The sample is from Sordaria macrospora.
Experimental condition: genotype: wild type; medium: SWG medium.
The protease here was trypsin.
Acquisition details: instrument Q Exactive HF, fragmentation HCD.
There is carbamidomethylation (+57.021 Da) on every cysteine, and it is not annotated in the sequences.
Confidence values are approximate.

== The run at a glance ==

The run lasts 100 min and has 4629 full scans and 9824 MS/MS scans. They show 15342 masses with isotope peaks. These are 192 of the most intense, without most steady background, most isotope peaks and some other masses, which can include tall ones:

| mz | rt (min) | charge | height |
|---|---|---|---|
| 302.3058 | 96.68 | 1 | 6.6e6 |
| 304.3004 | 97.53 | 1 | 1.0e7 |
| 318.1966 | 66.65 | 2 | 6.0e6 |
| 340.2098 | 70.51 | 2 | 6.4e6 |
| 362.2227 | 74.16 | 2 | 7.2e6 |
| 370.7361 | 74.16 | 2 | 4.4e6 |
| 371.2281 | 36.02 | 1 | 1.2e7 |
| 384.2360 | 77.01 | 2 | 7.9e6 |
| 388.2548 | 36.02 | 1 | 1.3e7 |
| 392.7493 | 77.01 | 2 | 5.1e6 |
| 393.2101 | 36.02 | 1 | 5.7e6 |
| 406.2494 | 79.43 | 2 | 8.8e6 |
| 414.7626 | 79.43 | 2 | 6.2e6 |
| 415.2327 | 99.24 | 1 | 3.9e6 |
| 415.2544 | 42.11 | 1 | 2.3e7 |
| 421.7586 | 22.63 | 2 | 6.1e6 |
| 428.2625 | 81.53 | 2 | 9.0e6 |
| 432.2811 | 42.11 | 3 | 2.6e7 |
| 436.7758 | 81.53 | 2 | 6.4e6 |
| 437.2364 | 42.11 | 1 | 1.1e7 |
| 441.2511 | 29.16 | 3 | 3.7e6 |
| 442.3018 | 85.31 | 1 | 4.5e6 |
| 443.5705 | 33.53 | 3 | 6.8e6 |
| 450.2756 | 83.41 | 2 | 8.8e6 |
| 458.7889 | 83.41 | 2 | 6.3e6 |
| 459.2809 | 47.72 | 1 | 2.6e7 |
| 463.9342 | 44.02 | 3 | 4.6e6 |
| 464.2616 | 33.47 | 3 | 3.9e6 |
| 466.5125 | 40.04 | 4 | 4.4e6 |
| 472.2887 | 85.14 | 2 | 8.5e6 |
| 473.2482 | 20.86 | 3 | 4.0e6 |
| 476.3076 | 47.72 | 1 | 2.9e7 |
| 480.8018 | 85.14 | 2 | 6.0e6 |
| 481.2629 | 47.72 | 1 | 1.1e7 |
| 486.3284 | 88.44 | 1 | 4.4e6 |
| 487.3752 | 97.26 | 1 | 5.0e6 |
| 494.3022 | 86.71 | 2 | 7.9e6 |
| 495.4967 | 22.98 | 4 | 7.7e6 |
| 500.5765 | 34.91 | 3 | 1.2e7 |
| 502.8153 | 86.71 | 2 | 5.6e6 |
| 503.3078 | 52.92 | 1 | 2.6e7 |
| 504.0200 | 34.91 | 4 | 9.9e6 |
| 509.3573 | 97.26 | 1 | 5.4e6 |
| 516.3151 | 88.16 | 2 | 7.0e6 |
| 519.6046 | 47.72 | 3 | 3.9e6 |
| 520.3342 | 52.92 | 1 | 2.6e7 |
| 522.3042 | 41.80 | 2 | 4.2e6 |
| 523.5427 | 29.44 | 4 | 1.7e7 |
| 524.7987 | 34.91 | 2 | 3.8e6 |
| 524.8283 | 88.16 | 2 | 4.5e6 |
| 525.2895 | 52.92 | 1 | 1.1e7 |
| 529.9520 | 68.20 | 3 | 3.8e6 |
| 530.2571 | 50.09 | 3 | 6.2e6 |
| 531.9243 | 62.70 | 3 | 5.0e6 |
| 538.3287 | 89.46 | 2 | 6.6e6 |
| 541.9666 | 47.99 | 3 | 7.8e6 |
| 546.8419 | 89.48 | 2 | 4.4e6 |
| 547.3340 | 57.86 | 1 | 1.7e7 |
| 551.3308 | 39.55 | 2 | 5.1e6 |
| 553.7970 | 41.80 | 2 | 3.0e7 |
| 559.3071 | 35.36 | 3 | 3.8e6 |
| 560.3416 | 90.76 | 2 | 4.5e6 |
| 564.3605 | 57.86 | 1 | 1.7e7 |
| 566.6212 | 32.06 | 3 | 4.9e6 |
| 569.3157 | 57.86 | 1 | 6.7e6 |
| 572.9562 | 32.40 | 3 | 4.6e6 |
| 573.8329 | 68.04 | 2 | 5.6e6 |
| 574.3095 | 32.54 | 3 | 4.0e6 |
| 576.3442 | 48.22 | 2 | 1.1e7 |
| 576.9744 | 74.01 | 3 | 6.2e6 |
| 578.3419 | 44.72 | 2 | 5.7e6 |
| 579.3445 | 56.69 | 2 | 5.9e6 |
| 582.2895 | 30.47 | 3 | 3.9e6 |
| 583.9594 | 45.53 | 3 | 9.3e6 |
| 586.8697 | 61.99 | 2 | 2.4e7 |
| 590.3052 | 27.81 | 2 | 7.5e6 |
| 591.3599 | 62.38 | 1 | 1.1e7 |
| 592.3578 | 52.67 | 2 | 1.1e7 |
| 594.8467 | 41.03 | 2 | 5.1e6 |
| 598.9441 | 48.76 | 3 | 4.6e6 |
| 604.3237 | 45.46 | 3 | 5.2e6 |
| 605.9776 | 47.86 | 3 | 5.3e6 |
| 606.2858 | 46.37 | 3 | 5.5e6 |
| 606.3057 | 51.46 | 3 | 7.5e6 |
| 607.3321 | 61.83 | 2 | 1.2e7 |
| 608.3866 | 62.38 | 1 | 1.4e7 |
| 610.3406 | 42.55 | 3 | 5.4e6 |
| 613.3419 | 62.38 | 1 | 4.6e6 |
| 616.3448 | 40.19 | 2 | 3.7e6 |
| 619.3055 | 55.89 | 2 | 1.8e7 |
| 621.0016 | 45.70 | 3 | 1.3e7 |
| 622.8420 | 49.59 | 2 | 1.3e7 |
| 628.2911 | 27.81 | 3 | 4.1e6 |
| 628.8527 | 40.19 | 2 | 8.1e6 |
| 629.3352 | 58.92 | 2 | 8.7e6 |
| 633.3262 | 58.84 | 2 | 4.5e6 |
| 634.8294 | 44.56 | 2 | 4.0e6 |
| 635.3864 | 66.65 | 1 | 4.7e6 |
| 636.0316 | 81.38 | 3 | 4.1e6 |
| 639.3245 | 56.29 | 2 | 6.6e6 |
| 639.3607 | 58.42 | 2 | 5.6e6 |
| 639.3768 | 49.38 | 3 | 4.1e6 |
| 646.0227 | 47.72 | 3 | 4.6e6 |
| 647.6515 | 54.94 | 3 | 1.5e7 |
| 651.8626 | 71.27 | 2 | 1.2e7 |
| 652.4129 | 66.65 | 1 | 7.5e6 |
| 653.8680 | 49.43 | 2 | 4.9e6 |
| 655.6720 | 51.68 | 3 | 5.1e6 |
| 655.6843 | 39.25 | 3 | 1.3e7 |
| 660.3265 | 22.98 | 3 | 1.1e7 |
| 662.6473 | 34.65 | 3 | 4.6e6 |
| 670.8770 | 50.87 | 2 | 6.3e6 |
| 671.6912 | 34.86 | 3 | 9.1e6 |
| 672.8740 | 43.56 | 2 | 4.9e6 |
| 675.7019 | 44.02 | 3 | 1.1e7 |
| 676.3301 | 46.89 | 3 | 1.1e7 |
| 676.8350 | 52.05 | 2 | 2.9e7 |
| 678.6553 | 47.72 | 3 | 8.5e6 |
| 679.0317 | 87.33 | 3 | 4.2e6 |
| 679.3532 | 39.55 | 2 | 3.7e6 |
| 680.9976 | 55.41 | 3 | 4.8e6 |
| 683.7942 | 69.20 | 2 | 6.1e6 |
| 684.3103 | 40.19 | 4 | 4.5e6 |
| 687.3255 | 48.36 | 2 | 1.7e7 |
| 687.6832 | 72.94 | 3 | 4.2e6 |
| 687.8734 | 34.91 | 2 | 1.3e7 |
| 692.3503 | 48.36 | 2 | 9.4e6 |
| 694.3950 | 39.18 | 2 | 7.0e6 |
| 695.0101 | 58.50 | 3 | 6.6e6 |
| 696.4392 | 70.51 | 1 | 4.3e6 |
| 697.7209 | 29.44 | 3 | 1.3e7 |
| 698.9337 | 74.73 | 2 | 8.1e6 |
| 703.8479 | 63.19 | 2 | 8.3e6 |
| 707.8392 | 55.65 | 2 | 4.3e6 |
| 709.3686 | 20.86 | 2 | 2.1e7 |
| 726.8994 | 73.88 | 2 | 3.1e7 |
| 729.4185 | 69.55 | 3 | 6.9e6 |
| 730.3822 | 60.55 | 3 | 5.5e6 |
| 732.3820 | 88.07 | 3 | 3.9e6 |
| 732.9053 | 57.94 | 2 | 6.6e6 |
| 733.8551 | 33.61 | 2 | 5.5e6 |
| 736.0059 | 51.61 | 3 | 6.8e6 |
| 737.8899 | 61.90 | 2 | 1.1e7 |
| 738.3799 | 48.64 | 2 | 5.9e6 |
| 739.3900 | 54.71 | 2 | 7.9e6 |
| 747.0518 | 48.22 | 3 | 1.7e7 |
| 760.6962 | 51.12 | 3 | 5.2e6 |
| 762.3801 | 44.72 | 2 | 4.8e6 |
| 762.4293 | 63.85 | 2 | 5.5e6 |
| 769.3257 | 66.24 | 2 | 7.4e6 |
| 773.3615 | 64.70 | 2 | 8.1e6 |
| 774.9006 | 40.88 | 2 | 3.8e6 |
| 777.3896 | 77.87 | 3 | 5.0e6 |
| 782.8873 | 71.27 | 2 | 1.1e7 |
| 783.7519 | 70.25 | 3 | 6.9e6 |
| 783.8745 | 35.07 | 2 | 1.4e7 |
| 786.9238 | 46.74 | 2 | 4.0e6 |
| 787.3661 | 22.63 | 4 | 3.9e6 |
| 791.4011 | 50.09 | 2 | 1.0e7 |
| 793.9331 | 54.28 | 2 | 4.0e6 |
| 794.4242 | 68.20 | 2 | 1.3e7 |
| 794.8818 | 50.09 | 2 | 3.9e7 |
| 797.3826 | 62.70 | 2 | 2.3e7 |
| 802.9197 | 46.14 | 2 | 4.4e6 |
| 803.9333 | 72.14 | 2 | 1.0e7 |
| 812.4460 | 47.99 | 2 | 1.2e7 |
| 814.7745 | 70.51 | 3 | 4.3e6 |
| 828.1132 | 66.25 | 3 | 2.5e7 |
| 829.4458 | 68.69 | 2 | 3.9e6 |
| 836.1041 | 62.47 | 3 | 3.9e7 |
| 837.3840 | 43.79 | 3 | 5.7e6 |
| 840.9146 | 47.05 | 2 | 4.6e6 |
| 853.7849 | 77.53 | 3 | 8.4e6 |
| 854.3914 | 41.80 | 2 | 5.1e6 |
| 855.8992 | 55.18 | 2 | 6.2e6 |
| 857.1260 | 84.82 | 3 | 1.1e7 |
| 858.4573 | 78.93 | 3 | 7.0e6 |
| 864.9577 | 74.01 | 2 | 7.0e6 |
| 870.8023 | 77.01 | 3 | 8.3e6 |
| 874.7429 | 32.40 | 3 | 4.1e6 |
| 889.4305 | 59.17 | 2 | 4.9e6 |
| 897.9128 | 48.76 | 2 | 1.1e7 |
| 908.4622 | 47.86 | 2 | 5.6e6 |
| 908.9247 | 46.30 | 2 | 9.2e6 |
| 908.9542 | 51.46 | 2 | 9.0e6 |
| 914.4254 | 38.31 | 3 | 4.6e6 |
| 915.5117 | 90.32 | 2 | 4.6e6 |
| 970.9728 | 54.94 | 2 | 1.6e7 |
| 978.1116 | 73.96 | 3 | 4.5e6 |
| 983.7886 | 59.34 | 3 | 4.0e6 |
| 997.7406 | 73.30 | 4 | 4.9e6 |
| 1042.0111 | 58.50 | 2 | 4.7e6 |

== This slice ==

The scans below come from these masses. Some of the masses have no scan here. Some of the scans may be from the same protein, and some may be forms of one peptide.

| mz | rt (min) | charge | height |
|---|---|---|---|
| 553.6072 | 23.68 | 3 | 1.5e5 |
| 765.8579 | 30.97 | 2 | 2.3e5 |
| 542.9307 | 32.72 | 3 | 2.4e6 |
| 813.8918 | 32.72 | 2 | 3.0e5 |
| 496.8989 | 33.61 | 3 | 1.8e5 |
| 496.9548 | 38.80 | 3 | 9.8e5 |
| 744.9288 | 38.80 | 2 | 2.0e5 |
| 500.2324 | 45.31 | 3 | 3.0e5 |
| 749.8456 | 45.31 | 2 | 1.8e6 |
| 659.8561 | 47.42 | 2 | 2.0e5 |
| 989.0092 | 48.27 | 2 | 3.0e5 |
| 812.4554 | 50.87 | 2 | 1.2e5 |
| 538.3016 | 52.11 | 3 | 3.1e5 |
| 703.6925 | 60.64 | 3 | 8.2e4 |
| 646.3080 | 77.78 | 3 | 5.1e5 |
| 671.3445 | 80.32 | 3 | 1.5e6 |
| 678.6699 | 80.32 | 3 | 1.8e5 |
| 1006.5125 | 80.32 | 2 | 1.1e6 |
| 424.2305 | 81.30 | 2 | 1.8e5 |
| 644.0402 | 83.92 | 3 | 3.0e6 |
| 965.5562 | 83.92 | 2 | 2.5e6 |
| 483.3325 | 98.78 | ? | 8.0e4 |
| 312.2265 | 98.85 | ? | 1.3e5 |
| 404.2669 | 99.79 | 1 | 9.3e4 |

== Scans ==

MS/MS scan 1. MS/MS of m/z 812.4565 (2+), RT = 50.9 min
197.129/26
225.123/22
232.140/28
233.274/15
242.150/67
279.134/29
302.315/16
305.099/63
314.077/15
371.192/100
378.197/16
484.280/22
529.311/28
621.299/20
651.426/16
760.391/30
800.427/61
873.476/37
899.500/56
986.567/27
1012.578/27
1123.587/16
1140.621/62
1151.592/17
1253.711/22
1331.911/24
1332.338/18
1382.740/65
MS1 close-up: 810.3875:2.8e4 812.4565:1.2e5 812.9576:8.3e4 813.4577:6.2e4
Rank 1: IQEIQLVGVDASPVR
How sure: 99%
Other candidates: none found
Protein: High-temperature-induced dauer-formation protein (SMACR_06534, A0A8S8ZXE5)
What each peak is:
m/z 529.311: y5
m/z 800.427: y8
m/z 899.500: y9
m/z 1012.578: y10
m/z 1140.621: y11
m/z 1253.711: y12
m/z 1382.740: y13
m/z 242.150: b2
m/z 371.192: b3
m/z 484.280: b4
m/z 225.123: b2-NH3
m/z 197.129: int. PV

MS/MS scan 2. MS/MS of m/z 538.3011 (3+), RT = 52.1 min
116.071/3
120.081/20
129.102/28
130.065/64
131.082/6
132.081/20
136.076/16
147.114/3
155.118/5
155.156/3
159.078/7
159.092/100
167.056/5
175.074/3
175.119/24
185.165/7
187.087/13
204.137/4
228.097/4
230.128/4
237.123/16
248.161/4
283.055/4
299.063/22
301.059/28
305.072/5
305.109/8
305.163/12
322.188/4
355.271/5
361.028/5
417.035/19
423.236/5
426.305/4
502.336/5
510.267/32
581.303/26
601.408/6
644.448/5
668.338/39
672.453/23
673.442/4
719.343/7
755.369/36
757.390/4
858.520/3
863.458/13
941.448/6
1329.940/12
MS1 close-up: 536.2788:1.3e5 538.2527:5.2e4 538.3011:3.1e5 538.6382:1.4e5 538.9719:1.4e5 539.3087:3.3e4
Rank 1: KLIFVAWSSASTFR
How sure: 99%
Other candidates: none found
Protein: Catalase-peroxidase (katG, A0A8S8ZXI8)
What each peak is:
m/z 175.119: y1
m/z 322.188: y2
m/z 423.236: y3
m/z 510.267: y4
m/z 581.303: y5
m/z 668.338: y6
m/z 755.369: y7
m/z 941.448: y8
m/z 355.271: b3
m/z 502.336: b4
m/z 601.408: b5
m/z 858.520: b7
m/z 305.163: y2-NH3
m/z 131.082: int. SA-CO
m/z 159.078: int. SA
m/z 120.081: immonium F
m/z 159.092: immonium W

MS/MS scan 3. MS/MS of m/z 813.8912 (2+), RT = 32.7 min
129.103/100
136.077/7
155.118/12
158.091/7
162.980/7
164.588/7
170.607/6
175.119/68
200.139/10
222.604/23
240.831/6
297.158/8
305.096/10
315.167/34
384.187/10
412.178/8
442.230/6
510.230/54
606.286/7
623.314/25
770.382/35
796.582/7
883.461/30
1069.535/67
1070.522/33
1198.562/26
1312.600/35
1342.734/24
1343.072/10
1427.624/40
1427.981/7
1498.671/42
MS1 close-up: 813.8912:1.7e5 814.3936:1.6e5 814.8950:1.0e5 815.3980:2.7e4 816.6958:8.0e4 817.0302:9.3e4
Rank 1: KADNEGELFIGYDR
How sure: 99%
Other candidates: none found
Protein: Catalase-peroxidase (katG, A0A8S8ZXI8)
What each peak is:
m/z 175.119: y1
m/z 510.230: y4
m/z 623.314: y5
m/z 770.382: y6
m/z 883.461: y7
m/z 442.230: y7++
m/z 1069.535: y9
m/z 1198.562: y10
m/z 1312.600: y11
m/z 1427.624: y12
m/z 1498.671: y13
m/z 200.139: b2
m/z 315.167: b3
m/z 158.091: y1-NH3
m/z 606.286: y5-NH3
m/z 297.158: b3-H2O
m/z 412.178: b4-NH3
m/z 136.077: immonium Y

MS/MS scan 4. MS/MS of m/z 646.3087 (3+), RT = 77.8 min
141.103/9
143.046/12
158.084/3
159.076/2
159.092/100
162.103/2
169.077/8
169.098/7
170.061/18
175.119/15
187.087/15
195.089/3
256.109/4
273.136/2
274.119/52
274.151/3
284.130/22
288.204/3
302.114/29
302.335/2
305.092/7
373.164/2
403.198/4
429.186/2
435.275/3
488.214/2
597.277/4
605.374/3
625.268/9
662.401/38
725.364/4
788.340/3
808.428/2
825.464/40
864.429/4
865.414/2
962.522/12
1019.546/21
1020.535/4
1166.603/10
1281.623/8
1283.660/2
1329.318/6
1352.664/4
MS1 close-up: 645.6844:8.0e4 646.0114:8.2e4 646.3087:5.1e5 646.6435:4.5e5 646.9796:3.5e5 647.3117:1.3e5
Rank 1: DWWPADFGHYGGLFIR
How sure: 95%
Other candidates: none found
Protein: Catalase-peroxidase (katG, A0A8S8ZXI8)
What each peak is:
m/z 175.119: y1
m/z 288.204: y2
m/z 435.275: y3
m/z 605.374: y5
m/z 662.401: y6
m/z 825.464: y7
m/z 962.522: y8
m/z 1019.546: y9
m/z 1166.603: y10
m/z 1281.623: y11
m/z 1352.664: y12
m/z 725.364: y13++
m/z 302.114: b2
m/z 808.428: y7-NH3
m/z 274.119: a2
m/z 141.103: int. PA-CO
m/z 169.098: int. PA
m/z 195.089: int. GH
m/z 373.164: int. WW
m/z 488.214: int. PADFG
m/z 159.092: immonium W

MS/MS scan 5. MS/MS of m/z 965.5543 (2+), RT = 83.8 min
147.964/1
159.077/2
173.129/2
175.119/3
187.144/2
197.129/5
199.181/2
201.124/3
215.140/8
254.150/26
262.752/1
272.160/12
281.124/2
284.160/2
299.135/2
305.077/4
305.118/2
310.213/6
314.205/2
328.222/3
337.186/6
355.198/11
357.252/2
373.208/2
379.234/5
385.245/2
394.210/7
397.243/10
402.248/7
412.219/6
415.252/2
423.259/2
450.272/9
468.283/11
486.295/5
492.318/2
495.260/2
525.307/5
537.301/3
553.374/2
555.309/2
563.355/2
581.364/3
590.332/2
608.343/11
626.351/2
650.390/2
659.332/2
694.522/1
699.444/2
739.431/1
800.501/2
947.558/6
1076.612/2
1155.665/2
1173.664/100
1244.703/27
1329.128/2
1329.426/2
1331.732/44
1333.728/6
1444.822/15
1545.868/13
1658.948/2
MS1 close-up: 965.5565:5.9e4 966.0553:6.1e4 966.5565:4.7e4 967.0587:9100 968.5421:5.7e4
Rank 1: ASLLTLSAPEFTALIGGLR
How sure: 99%
Other candidates: none found
Protein: Catalase-peroxidase (katG, A0A8S8ZXI8)
What each peak is:
m/z 175.119: y1
m/z 402.248: y4
m/z 699.444: y7
m/z 800.501: y8
m/z 947.558: y9
m/z 1076.612: y10
m/z 1173.664: y11
m/z 1244.703: y12
m/z 1331.732: y13
m/z 1444.822: y14
m/z 1545.868: y15
m/z 1658.948: y16
m/z 159.077: b2
m/z 272.160: b3
m/z 385.245: b4
m/z 486.295: b5
m/z 1155.665: y11-H2O
m/z 254.150: b3-H2O
m/z 468.283: b5-H2O
m/z 581.364: b6-H2O
m/z 739.431: b8-H2O
m/z 357.252: a4
m/z 173.129: int. SL-CO
m/z 187.144: int. LT-CO
m/z 197.129: int. LT-H2O
m/z 201.124: int. SL
m/z 215.140: int. LT
m/z 310.213: int. LLT-H2O
m/z 328.222: int. LLT
m/z 373.208: int. TLSA

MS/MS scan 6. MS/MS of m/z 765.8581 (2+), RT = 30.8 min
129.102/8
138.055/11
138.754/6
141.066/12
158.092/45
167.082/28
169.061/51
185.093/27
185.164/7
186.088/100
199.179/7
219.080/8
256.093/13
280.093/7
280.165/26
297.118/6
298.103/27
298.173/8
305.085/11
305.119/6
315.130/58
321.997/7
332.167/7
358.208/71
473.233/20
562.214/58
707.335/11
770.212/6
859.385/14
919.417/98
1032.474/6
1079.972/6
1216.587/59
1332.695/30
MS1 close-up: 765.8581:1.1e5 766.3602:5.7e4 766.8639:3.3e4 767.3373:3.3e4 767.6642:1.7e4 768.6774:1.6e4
Rank 1: NAEPSIPDAYDPNK
How sure: 90%
Other candidates: none found
Protein: Catalase-peroxidase (katG, A0A8S8ZXI8)
What each peak is:
m/z 358.208: y3
m/z 473.233: y4
m/z 707.335: y6
m/z 919.417: y8
m/z 1216.587: y11
m/z 186.088: b2
m/z 315.130: b3
m/z 129.102: y1-H2O
m/z 169.061: b2-NH3
m/z 297.118: b3-H2O
m/z 298.103: b3-NH3
m/z 158.092: a2
m/z 167.082: int. PS-H2O
m/z 185.093: int. PS
m/z 562.214: int. PDAYD

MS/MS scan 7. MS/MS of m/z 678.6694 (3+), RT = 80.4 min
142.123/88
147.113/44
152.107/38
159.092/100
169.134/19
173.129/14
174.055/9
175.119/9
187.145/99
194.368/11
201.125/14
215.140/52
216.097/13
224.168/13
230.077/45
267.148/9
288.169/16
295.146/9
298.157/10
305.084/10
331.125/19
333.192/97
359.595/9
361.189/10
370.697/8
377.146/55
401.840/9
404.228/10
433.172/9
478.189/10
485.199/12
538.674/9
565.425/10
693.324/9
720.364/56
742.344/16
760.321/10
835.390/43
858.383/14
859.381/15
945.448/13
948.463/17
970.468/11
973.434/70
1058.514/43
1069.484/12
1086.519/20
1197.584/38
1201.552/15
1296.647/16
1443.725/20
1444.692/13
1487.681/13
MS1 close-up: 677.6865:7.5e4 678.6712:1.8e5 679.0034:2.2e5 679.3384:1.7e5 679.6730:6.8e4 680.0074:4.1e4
Rank 1: LTNDFFVNLLDTNTAWK + a sodium ion in place of a proton (+21.982 Da) (site open)
How sure: 90%
Other candidates: none found
Protein: Catalase-peroxidase (katG, A0A8S8ZXI8)
What each peak is:
m/z 147.113: y1
m/z 333.192: y2
m/z 404.228: y3
m/z 720.364: y6
m/z 835.390: y7
m/z 948.463: y8
m/z 215.140: b2
m/z 760.321: b6
m/z 859.381: b7
m/z 973.434: b8
m/z 1086.519: b9
m/z 1069.484: b9-NH3
m/z 1296.647: b11-H2O
m/z 187.145: a2
m/z 216.097: int. TN
m/z 331.125: int. DTN
m/z 159.092: immonium W

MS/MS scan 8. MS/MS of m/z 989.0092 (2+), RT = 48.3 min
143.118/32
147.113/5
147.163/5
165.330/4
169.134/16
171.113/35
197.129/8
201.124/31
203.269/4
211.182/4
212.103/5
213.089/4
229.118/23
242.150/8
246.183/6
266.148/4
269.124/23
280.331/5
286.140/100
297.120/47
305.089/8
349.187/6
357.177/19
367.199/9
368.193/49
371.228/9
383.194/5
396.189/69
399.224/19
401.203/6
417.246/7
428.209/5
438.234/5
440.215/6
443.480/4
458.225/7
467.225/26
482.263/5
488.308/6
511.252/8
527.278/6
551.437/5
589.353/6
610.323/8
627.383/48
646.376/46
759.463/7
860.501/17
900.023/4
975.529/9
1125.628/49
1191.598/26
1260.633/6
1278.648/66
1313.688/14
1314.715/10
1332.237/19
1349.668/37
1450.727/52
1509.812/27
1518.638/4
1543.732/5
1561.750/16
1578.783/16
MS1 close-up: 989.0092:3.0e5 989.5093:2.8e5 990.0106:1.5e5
Rank 1: AVDLQTASSEDTIGTELVK
How sure: 99%
Other candidates: none found
Protein: Cap binding protein (SMACR_04407, A0A8S8ZT57)
What each peak is:
m/z 147.113: y1
m/z 246.183: y2
m/z 488.308: y4
m/z 589.353: y5
m/z 646.376: y6
m/z 759.463: y7
m/z 860.501: y8
m/z 975.529: y9
m/z 1191.598: y11
m/z 1278.648: y12
m/z 1349.668: y13
m/z 1450.727: y14
m/z 1578.783: y15
m/z 171.113: b2
m/z 286.140: b3
m/z 399.224: b4
m/z 527.278: b5
m/z 1260.633: y12-H2O
m/z 1561.750: y15-NH3
m/z 610.323: b6-H2O
m/z 143.118: a2
m/z 371.228: a4
m/z 201.124: int. DL-CO
m/z 229.118: int. DL
m/z 242.150: int. LQ
m/z 357.177: int. DLQ
m/z 401.203: int. IGTE
m/z 458.225: int. DLQT

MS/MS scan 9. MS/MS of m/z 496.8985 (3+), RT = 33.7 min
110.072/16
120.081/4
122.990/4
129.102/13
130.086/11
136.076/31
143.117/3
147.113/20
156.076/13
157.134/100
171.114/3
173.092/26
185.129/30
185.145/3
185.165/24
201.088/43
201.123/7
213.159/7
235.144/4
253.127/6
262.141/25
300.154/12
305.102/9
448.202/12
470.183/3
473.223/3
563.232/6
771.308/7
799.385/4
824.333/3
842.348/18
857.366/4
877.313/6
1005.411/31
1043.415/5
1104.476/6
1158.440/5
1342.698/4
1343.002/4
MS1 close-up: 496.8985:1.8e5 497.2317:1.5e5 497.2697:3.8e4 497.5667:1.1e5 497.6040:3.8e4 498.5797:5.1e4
Rank 1: ALAEVYASVDGEDK with a sodium ion in place of a proton (+21.982 Da) (unlocalised)
How sure: 90%
Other candidates: none found
Protein: Catalase-peroxidase (katG, A0A8S8ZXI8)
What each peak is:
m/z 147.113: y1
m/z 262.141: y2
m/z 448.202: y4
m/z 771.308: y7
m/z 842.348: y8
m/z 1005.411: y9
m/z 1104.476: y10
m/z 185.129: b2
m/z 129.102: y1-H2O
m/z 130.086: y1-NH3
m/z 824.333: y8-H2O
m/z 157.134: a2
m/z 173.092: int. AE-CO
m/z 201.088: int. AE
m/z 300.154: int. AEV
m/z 136.076: immonium Y

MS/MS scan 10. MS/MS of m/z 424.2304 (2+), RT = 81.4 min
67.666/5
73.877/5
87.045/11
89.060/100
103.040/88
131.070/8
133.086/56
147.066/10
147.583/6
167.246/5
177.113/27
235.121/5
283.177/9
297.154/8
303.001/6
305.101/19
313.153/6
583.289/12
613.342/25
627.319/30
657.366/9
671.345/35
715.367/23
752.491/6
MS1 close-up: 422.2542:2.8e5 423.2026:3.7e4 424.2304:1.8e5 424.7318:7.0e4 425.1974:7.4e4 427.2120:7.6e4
Rank 1: unassigned

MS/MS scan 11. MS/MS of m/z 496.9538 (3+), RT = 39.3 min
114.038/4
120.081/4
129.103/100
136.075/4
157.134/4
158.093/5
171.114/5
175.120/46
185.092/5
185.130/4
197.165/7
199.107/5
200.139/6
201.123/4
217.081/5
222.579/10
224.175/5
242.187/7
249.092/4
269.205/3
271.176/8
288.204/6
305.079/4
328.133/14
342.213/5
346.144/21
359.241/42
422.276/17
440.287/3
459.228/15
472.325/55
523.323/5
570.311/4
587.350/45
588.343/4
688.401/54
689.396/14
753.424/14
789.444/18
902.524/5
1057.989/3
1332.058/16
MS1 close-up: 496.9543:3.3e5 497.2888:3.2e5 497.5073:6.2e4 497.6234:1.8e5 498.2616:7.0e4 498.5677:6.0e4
Rank 1: KLPTM(ox)LTTDLALR
How sure: 99%
Other candidates: none found
Protein: Catalase-peroxidase (katG, A0A8S8ZXI8)
What each peak is:
m/z 175.120: y1
m/z 288.204: y2
m/z 359.241: y3
m/z 472.325: y4
m/z 587.350: y5
m/z 688.401: y6
m/z 789.444: y7
m/z 902.524: y8
m/z 242.187: b2
m/z 440.287: b4
m/z 158.093: y1-NH3
m/z 271.176: y2-NH3
m/z 342.213: y3-NH3
m/z 224.175: b2-H2O
m/z 422.276: b4-H2O
m/z 523.323: b5-CH4SO
m/z 157.134: int. LA-CO
m/z 171.114: int. PT-CO
m/z 185.130: int. LA
m/z 199.107: int. PT
m/z 217.081: int. TD
m/z 249.092: int. TM(ox)
m/z 328.133: int. PTM(ox)-H2O
m/z 346.144: int. PTM(ox)
m/z 459.228: int. LPTM(ox)

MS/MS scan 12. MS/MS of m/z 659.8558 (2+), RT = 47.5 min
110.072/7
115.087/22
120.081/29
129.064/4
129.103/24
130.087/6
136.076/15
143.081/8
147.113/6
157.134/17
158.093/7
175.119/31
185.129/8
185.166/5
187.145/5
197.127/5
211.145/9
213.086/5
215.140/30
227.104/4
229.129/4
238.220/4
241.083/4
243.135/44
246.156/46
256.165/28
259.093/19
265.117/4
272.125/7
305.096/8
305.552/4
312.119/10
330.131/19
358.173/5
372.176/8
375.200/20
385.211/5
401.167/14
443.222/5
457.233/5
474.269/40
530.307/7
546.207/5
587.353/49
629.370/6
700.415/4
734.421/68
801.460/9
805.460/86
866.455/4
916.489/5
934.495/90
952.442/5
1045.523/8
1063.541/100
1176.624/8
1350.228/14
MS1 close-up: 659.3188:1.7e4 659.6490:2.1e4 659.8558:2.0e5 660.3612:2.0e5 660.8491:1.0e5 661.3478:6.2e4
Rank 1: AAIEEAFIVEAR
How sure: 99%
Other candidates: none found
Protein: Cap binding protein (SMACR_04407, A0A8S8ZT57)
What each peak is:
m/z 175.119: y1
m/z 246.156: y2
m/z 375.200: y3
m/z 474.269: y4
m/z 587.353: y5
m/z 734.421: y6
m/z 805.460: y7
m/z 934.495: y8
m/z 1063.541: y9
m/z 1176.624: y10
m/z 143.081: b2
m/z 256.165: b3
m/z 385.211: b4
m/z 158.093: y1-NH3
m/z 229.129: y2-NH3
m/z 358.173: y3-NH3
m/z 916.489: y8-H2O
m/z 1045.523: y9-H2O
m/z 115.087: a2
m/z 157.134: int. AI-CO
m/z 185.129: int. AI
m/z 215.140: int. IE-CO
m/z 241.083: int. EE-H2O
m/z 243.135: int. IE
m/z 259.093: int. EE
m/z 312.119: int. EEA-H2O
m/z 330.131: int. EEA
m/z 372.176: int. IEE
m/z 120.081: immonium F

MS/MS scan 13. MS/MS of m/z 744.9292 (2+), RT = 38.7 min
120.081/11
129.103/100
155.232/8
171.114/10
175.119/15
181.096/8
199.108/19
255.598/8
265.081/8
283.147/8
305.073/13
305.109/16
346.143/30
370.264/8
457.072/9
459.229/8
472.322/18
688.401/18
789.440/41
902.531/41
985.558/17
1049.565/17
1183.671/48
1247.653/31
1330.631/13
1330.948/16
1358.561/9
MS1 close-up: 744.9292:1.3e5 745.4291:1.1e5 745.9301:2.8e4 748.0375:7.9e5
The same neutral mass as scan 11, at another charge. Recurring here: scan 11's y1, y4, y6, y7 and y8.
Rank 1: KLPTM(ox)LTTDLALR
How sure: 99%
Other candidates: none found
Protein: Catalase-peroxidase (katG, A0A8S8ZXI8)
What each peak is:
m/z 175.119: y1
m/z 472.322: y4
m/z 688.401: y6
m/z 789.440: y7
m/z 902.531: y8
m/z 1049.565: y9
m/z 1247.653: y11
m/z 1183.671: y11-CH4SO
m/z 346.143: int. PTM(ox)
m/z 459.229: int. LPTM(ox)

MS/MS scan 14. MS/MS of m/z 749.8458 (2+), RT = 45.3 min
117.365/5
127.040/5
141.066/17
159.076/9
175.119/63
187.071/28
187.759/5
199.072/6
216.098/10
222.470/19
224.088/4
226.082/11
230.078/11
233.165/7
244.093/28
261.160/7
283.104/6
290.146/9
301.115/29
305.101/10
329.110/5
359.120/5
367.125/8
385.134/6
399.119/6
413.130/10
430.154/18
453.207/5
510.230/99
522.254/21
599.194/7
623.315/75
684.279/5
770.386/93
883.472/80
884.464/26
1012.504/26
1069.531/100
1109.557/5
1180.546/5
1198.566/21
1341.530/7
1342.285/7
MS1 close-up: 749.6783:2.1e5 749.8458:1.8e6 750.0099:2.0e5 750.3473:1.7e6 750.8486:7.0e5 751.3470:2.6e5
Against scan 3, this peptide measures about 128.09 Da lighter. The peaks in common include that scan's y1, y4, y5, y6, y7, y9 and y10. Shifted by that mass: that scan's b3 to 187.071 (b2 here).
Rank 1: ADNEGELFIGYDR
How sure: 99%
Other candidates: none found
Protein: Catalase-peroxidase (katG, A0A8S8ZXI8)
What each peak is:
m/z 175.119: y1
m/z 290.146: y2
m/z 453.207: y3
m/z 510.230: y4
m/z 623.315: y5
m/z 770.386: y6
m/z 883.472: y7
m/z 1012.504: y8
m/z 1069.531: y9
m/z 1198.566: y10
m/z 187.071: b2
m/z 301.115: b3
m/z 430.154: b4
m/z 283.104: b3-H2O
m/z 413.130: b4-NH3
m/z 599.194: b6-NH3
m/z 159.076: a2
m/z 216.098: int. NE-CO
m/z 226.082: int. NE-H2O
m/z 230.078: int. DN
m/z 233.165: int. LF-CO
m/z 244.093: int. NE
m/z 261.160: int. LF
m/z 359.120: int. DNE

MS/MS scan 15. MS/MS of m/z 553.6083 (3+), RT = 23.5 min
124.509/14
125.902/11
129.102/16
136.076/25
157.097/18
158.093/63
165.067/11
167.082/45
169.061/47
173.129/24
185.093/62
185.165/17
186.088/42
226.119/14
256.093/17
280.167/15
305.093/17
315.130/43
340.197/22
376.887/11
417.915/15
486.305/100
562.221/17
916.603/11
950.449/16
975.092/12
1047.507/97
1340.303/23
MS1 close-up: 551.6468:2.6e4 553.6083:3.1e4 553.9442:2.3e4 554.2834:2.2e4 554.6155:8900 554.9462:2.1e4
Relative to scan 6, this peptide measures about 128.10 Da heavier. Recurring here: scan 6's b2 and b3. Moved by the same mass: that scan's y3 to 486.305 (y4 here), y8 to 1047.507 (y9 here).
Rank 1: NAEPSIPDAYDPNKK
How sure: 90%
Other candidates: none found
Protein: Catalase-peroxidase (katG, A0A8S8ZXI8)
What each peak is:
m/z 486.305: y4
m/z 1047.507: y9
m/z 186.088: b2
m/z 315.130: b3
m/z 129.102: y1-H2O
m/z 169.061: b2-NH3
m/z 158.093: a2
m/z 157.097: int. PS-CO
m/z 167.082: int. PS-H2O
m/z 185.093: int. PS
m/z 340.197: int. PNK
m/z 136.076: immonium Y

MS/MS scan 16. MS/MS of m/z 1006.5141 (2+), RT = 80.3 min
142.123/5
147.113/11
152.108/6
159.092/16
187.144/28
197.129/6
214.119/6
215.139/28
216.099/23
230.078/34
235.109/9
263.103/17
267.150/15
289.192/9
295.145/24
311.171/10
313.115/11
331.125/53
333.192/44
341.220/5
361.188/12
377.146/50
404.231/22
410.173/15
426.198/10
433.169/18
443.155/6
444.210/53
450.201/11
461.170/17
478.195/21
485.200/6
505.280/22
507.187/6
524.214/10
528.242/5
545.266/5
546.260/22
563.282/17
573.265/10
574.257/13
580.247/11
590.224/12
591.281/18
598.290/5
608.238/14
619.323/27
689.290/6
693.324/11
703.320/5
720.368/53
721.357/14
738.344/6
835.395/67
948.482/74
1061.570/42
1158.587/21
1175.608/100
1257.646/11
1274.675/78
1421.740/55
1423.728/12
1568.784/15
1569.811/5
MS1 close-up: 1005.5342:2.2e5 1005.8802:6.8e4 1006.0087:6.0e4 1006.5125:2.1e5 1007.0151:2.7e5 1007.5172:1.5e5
Relative to scan 7, the neutral mass is about 21.97 Da lighter. The peaks in common include scan 7's b2, y1, y2, y3, y6, y7 and y8. Moved by the same mass: scan 7's b6 to 738.344.
Rank 1: LTNDFFVNLLDTNTAWK
How sure: 99%
Other candidates: none found
Protein: Catalase-peroxidase (katG, A0A8S8ZXI8)
What each peak is:
m/z 147.113: y1
m/z 333.192: y2
m/z 404.231: y3
m/z 505.280: y4
m/z 619.323: y5
m/z 720.368: y6
m/z 835.395: y7
m/z 948.482: y8
m/z 1061.570: y9
m/z 1175.608: y10
m/z 1274.675: y11
m/z 1421.740: y12
m/z 215.139: b2
m/z 444.210: b4
m/z 591.281: b5
m/z 738.344: b6
m/z 1158.587: y10-NH3
m/z 1257.646: y11-NH3
m/z 197.129: b2-H2O
m/z 311.171: b3-H2O
m/z 426.198: b4-H2O
m/z 573.265: b5-H2O
m/z 574.257: b5-NH3
m/z 187.144: a2
m/z 563.282: a5
m/z 214.119: int. VN
m/z 216.099: int. TN
m/z 230.078: int. ND
m/z 235.109: int. DF-CO
m/z 263.103: int. DF
m/z 267.150: int. FF-CO
m/z 295.145: int. FF
m/z 313.115: int. TND-H2O
m/z 331.125: int. TND
m/z 341.220: int. NLL
m/z 361.188: int. FVN
m/z 377.146: int. NDF
m/z 410.173: int. DFF
m/z 478.195: int. TNDF
m/z 524.214: int. NDFF
m/z 159.092: immonium W

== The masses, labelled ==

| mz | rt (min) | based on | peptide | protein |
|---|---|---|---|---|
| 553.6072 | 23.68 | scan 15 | NAEPSIPDAYDPNKK | katG |
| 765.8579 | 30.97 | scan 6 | NAEPSIPDAYDPNK | katG |
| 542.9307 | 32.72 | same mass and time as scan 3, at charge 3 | KADNEGELFIGYDR | katG |
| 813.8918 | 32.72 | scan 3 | KADNEGELFIGYDR | katG |
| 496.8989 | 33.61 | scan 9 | ALAEVYASVDGEDK + a sodium ion in place of a proton (+21.982 Da) (site open) | katG |
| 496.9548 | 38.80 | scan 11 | KLPTM(ox)LTTDLALR | katG |
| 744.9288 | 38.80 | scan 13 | KLPTM(ox)LTTDLALR | katG |
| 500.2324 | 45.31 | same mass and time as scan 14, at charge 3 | ADNEGELFIGYDR | katG |
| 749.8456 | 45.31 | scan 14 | ADNEGELFIGYDR | katG |
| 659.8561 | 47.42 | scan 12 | AAIEEAFIVEAR | Cap binding protein (A0A8S8ZT57) |
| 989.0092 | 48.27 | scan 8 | AVDLQTASSEDTIGTELVK | Cap binding protein (A0A8S8ZT57) |
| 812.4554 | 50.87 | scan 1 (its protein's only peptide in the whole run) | IQEIQLVGVDASPVR | High-temperature-induced dauer-formation protein (A0A8S8ZXE5) (rests on one peptide) |
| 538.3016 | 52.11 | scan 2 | KLIFVAWSSASTFR | katG |
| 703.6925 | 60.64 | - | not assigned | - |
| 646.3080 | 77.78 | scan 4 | DWWPADFGHYGGLFIR | katG |
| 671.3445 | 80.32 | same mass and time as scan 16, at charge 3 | LTNDFFVNLLDTNTAWK | katG |
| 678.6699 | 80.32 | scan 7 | LTNDFFVNLLDTNTAWK and a sodium ion in place of a proton (+21.982 Da), position not fixed by the fragments | katG |
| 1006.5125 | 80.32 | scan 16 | LTNDFFVNLLDTNTAWK | katG |
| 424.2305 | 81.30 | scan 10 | not assigned | - |
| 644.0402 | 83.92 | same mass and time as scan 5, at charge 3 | ASLLTLSAPEFTALIGGLR | katG |
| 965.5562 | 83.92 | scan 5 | ASLLTLSAPEFTALIGGLR | katG |
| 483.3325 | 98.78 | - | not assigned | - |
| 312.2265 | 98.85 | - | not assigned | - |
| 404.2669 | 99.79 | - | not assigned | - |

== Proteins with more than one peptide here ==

- Scans 2, 3, 4, 5, 6, 7, 9, 11, 13, 14, 15 and 16: 10 peptides of Catalase-peroxidase (katG, A0A8S8ZXI8). These scans cover residues 72-87, 329-356, 442-455, 578-596, 617-647 and 671-684 of its 716 residues.
- Scans 8 and 12: 2 peptides of Cap binding protein (SMACR_04407, A0A8S8ZT57). These scans cover residues 168-186 and 781-792 of its 833 residues.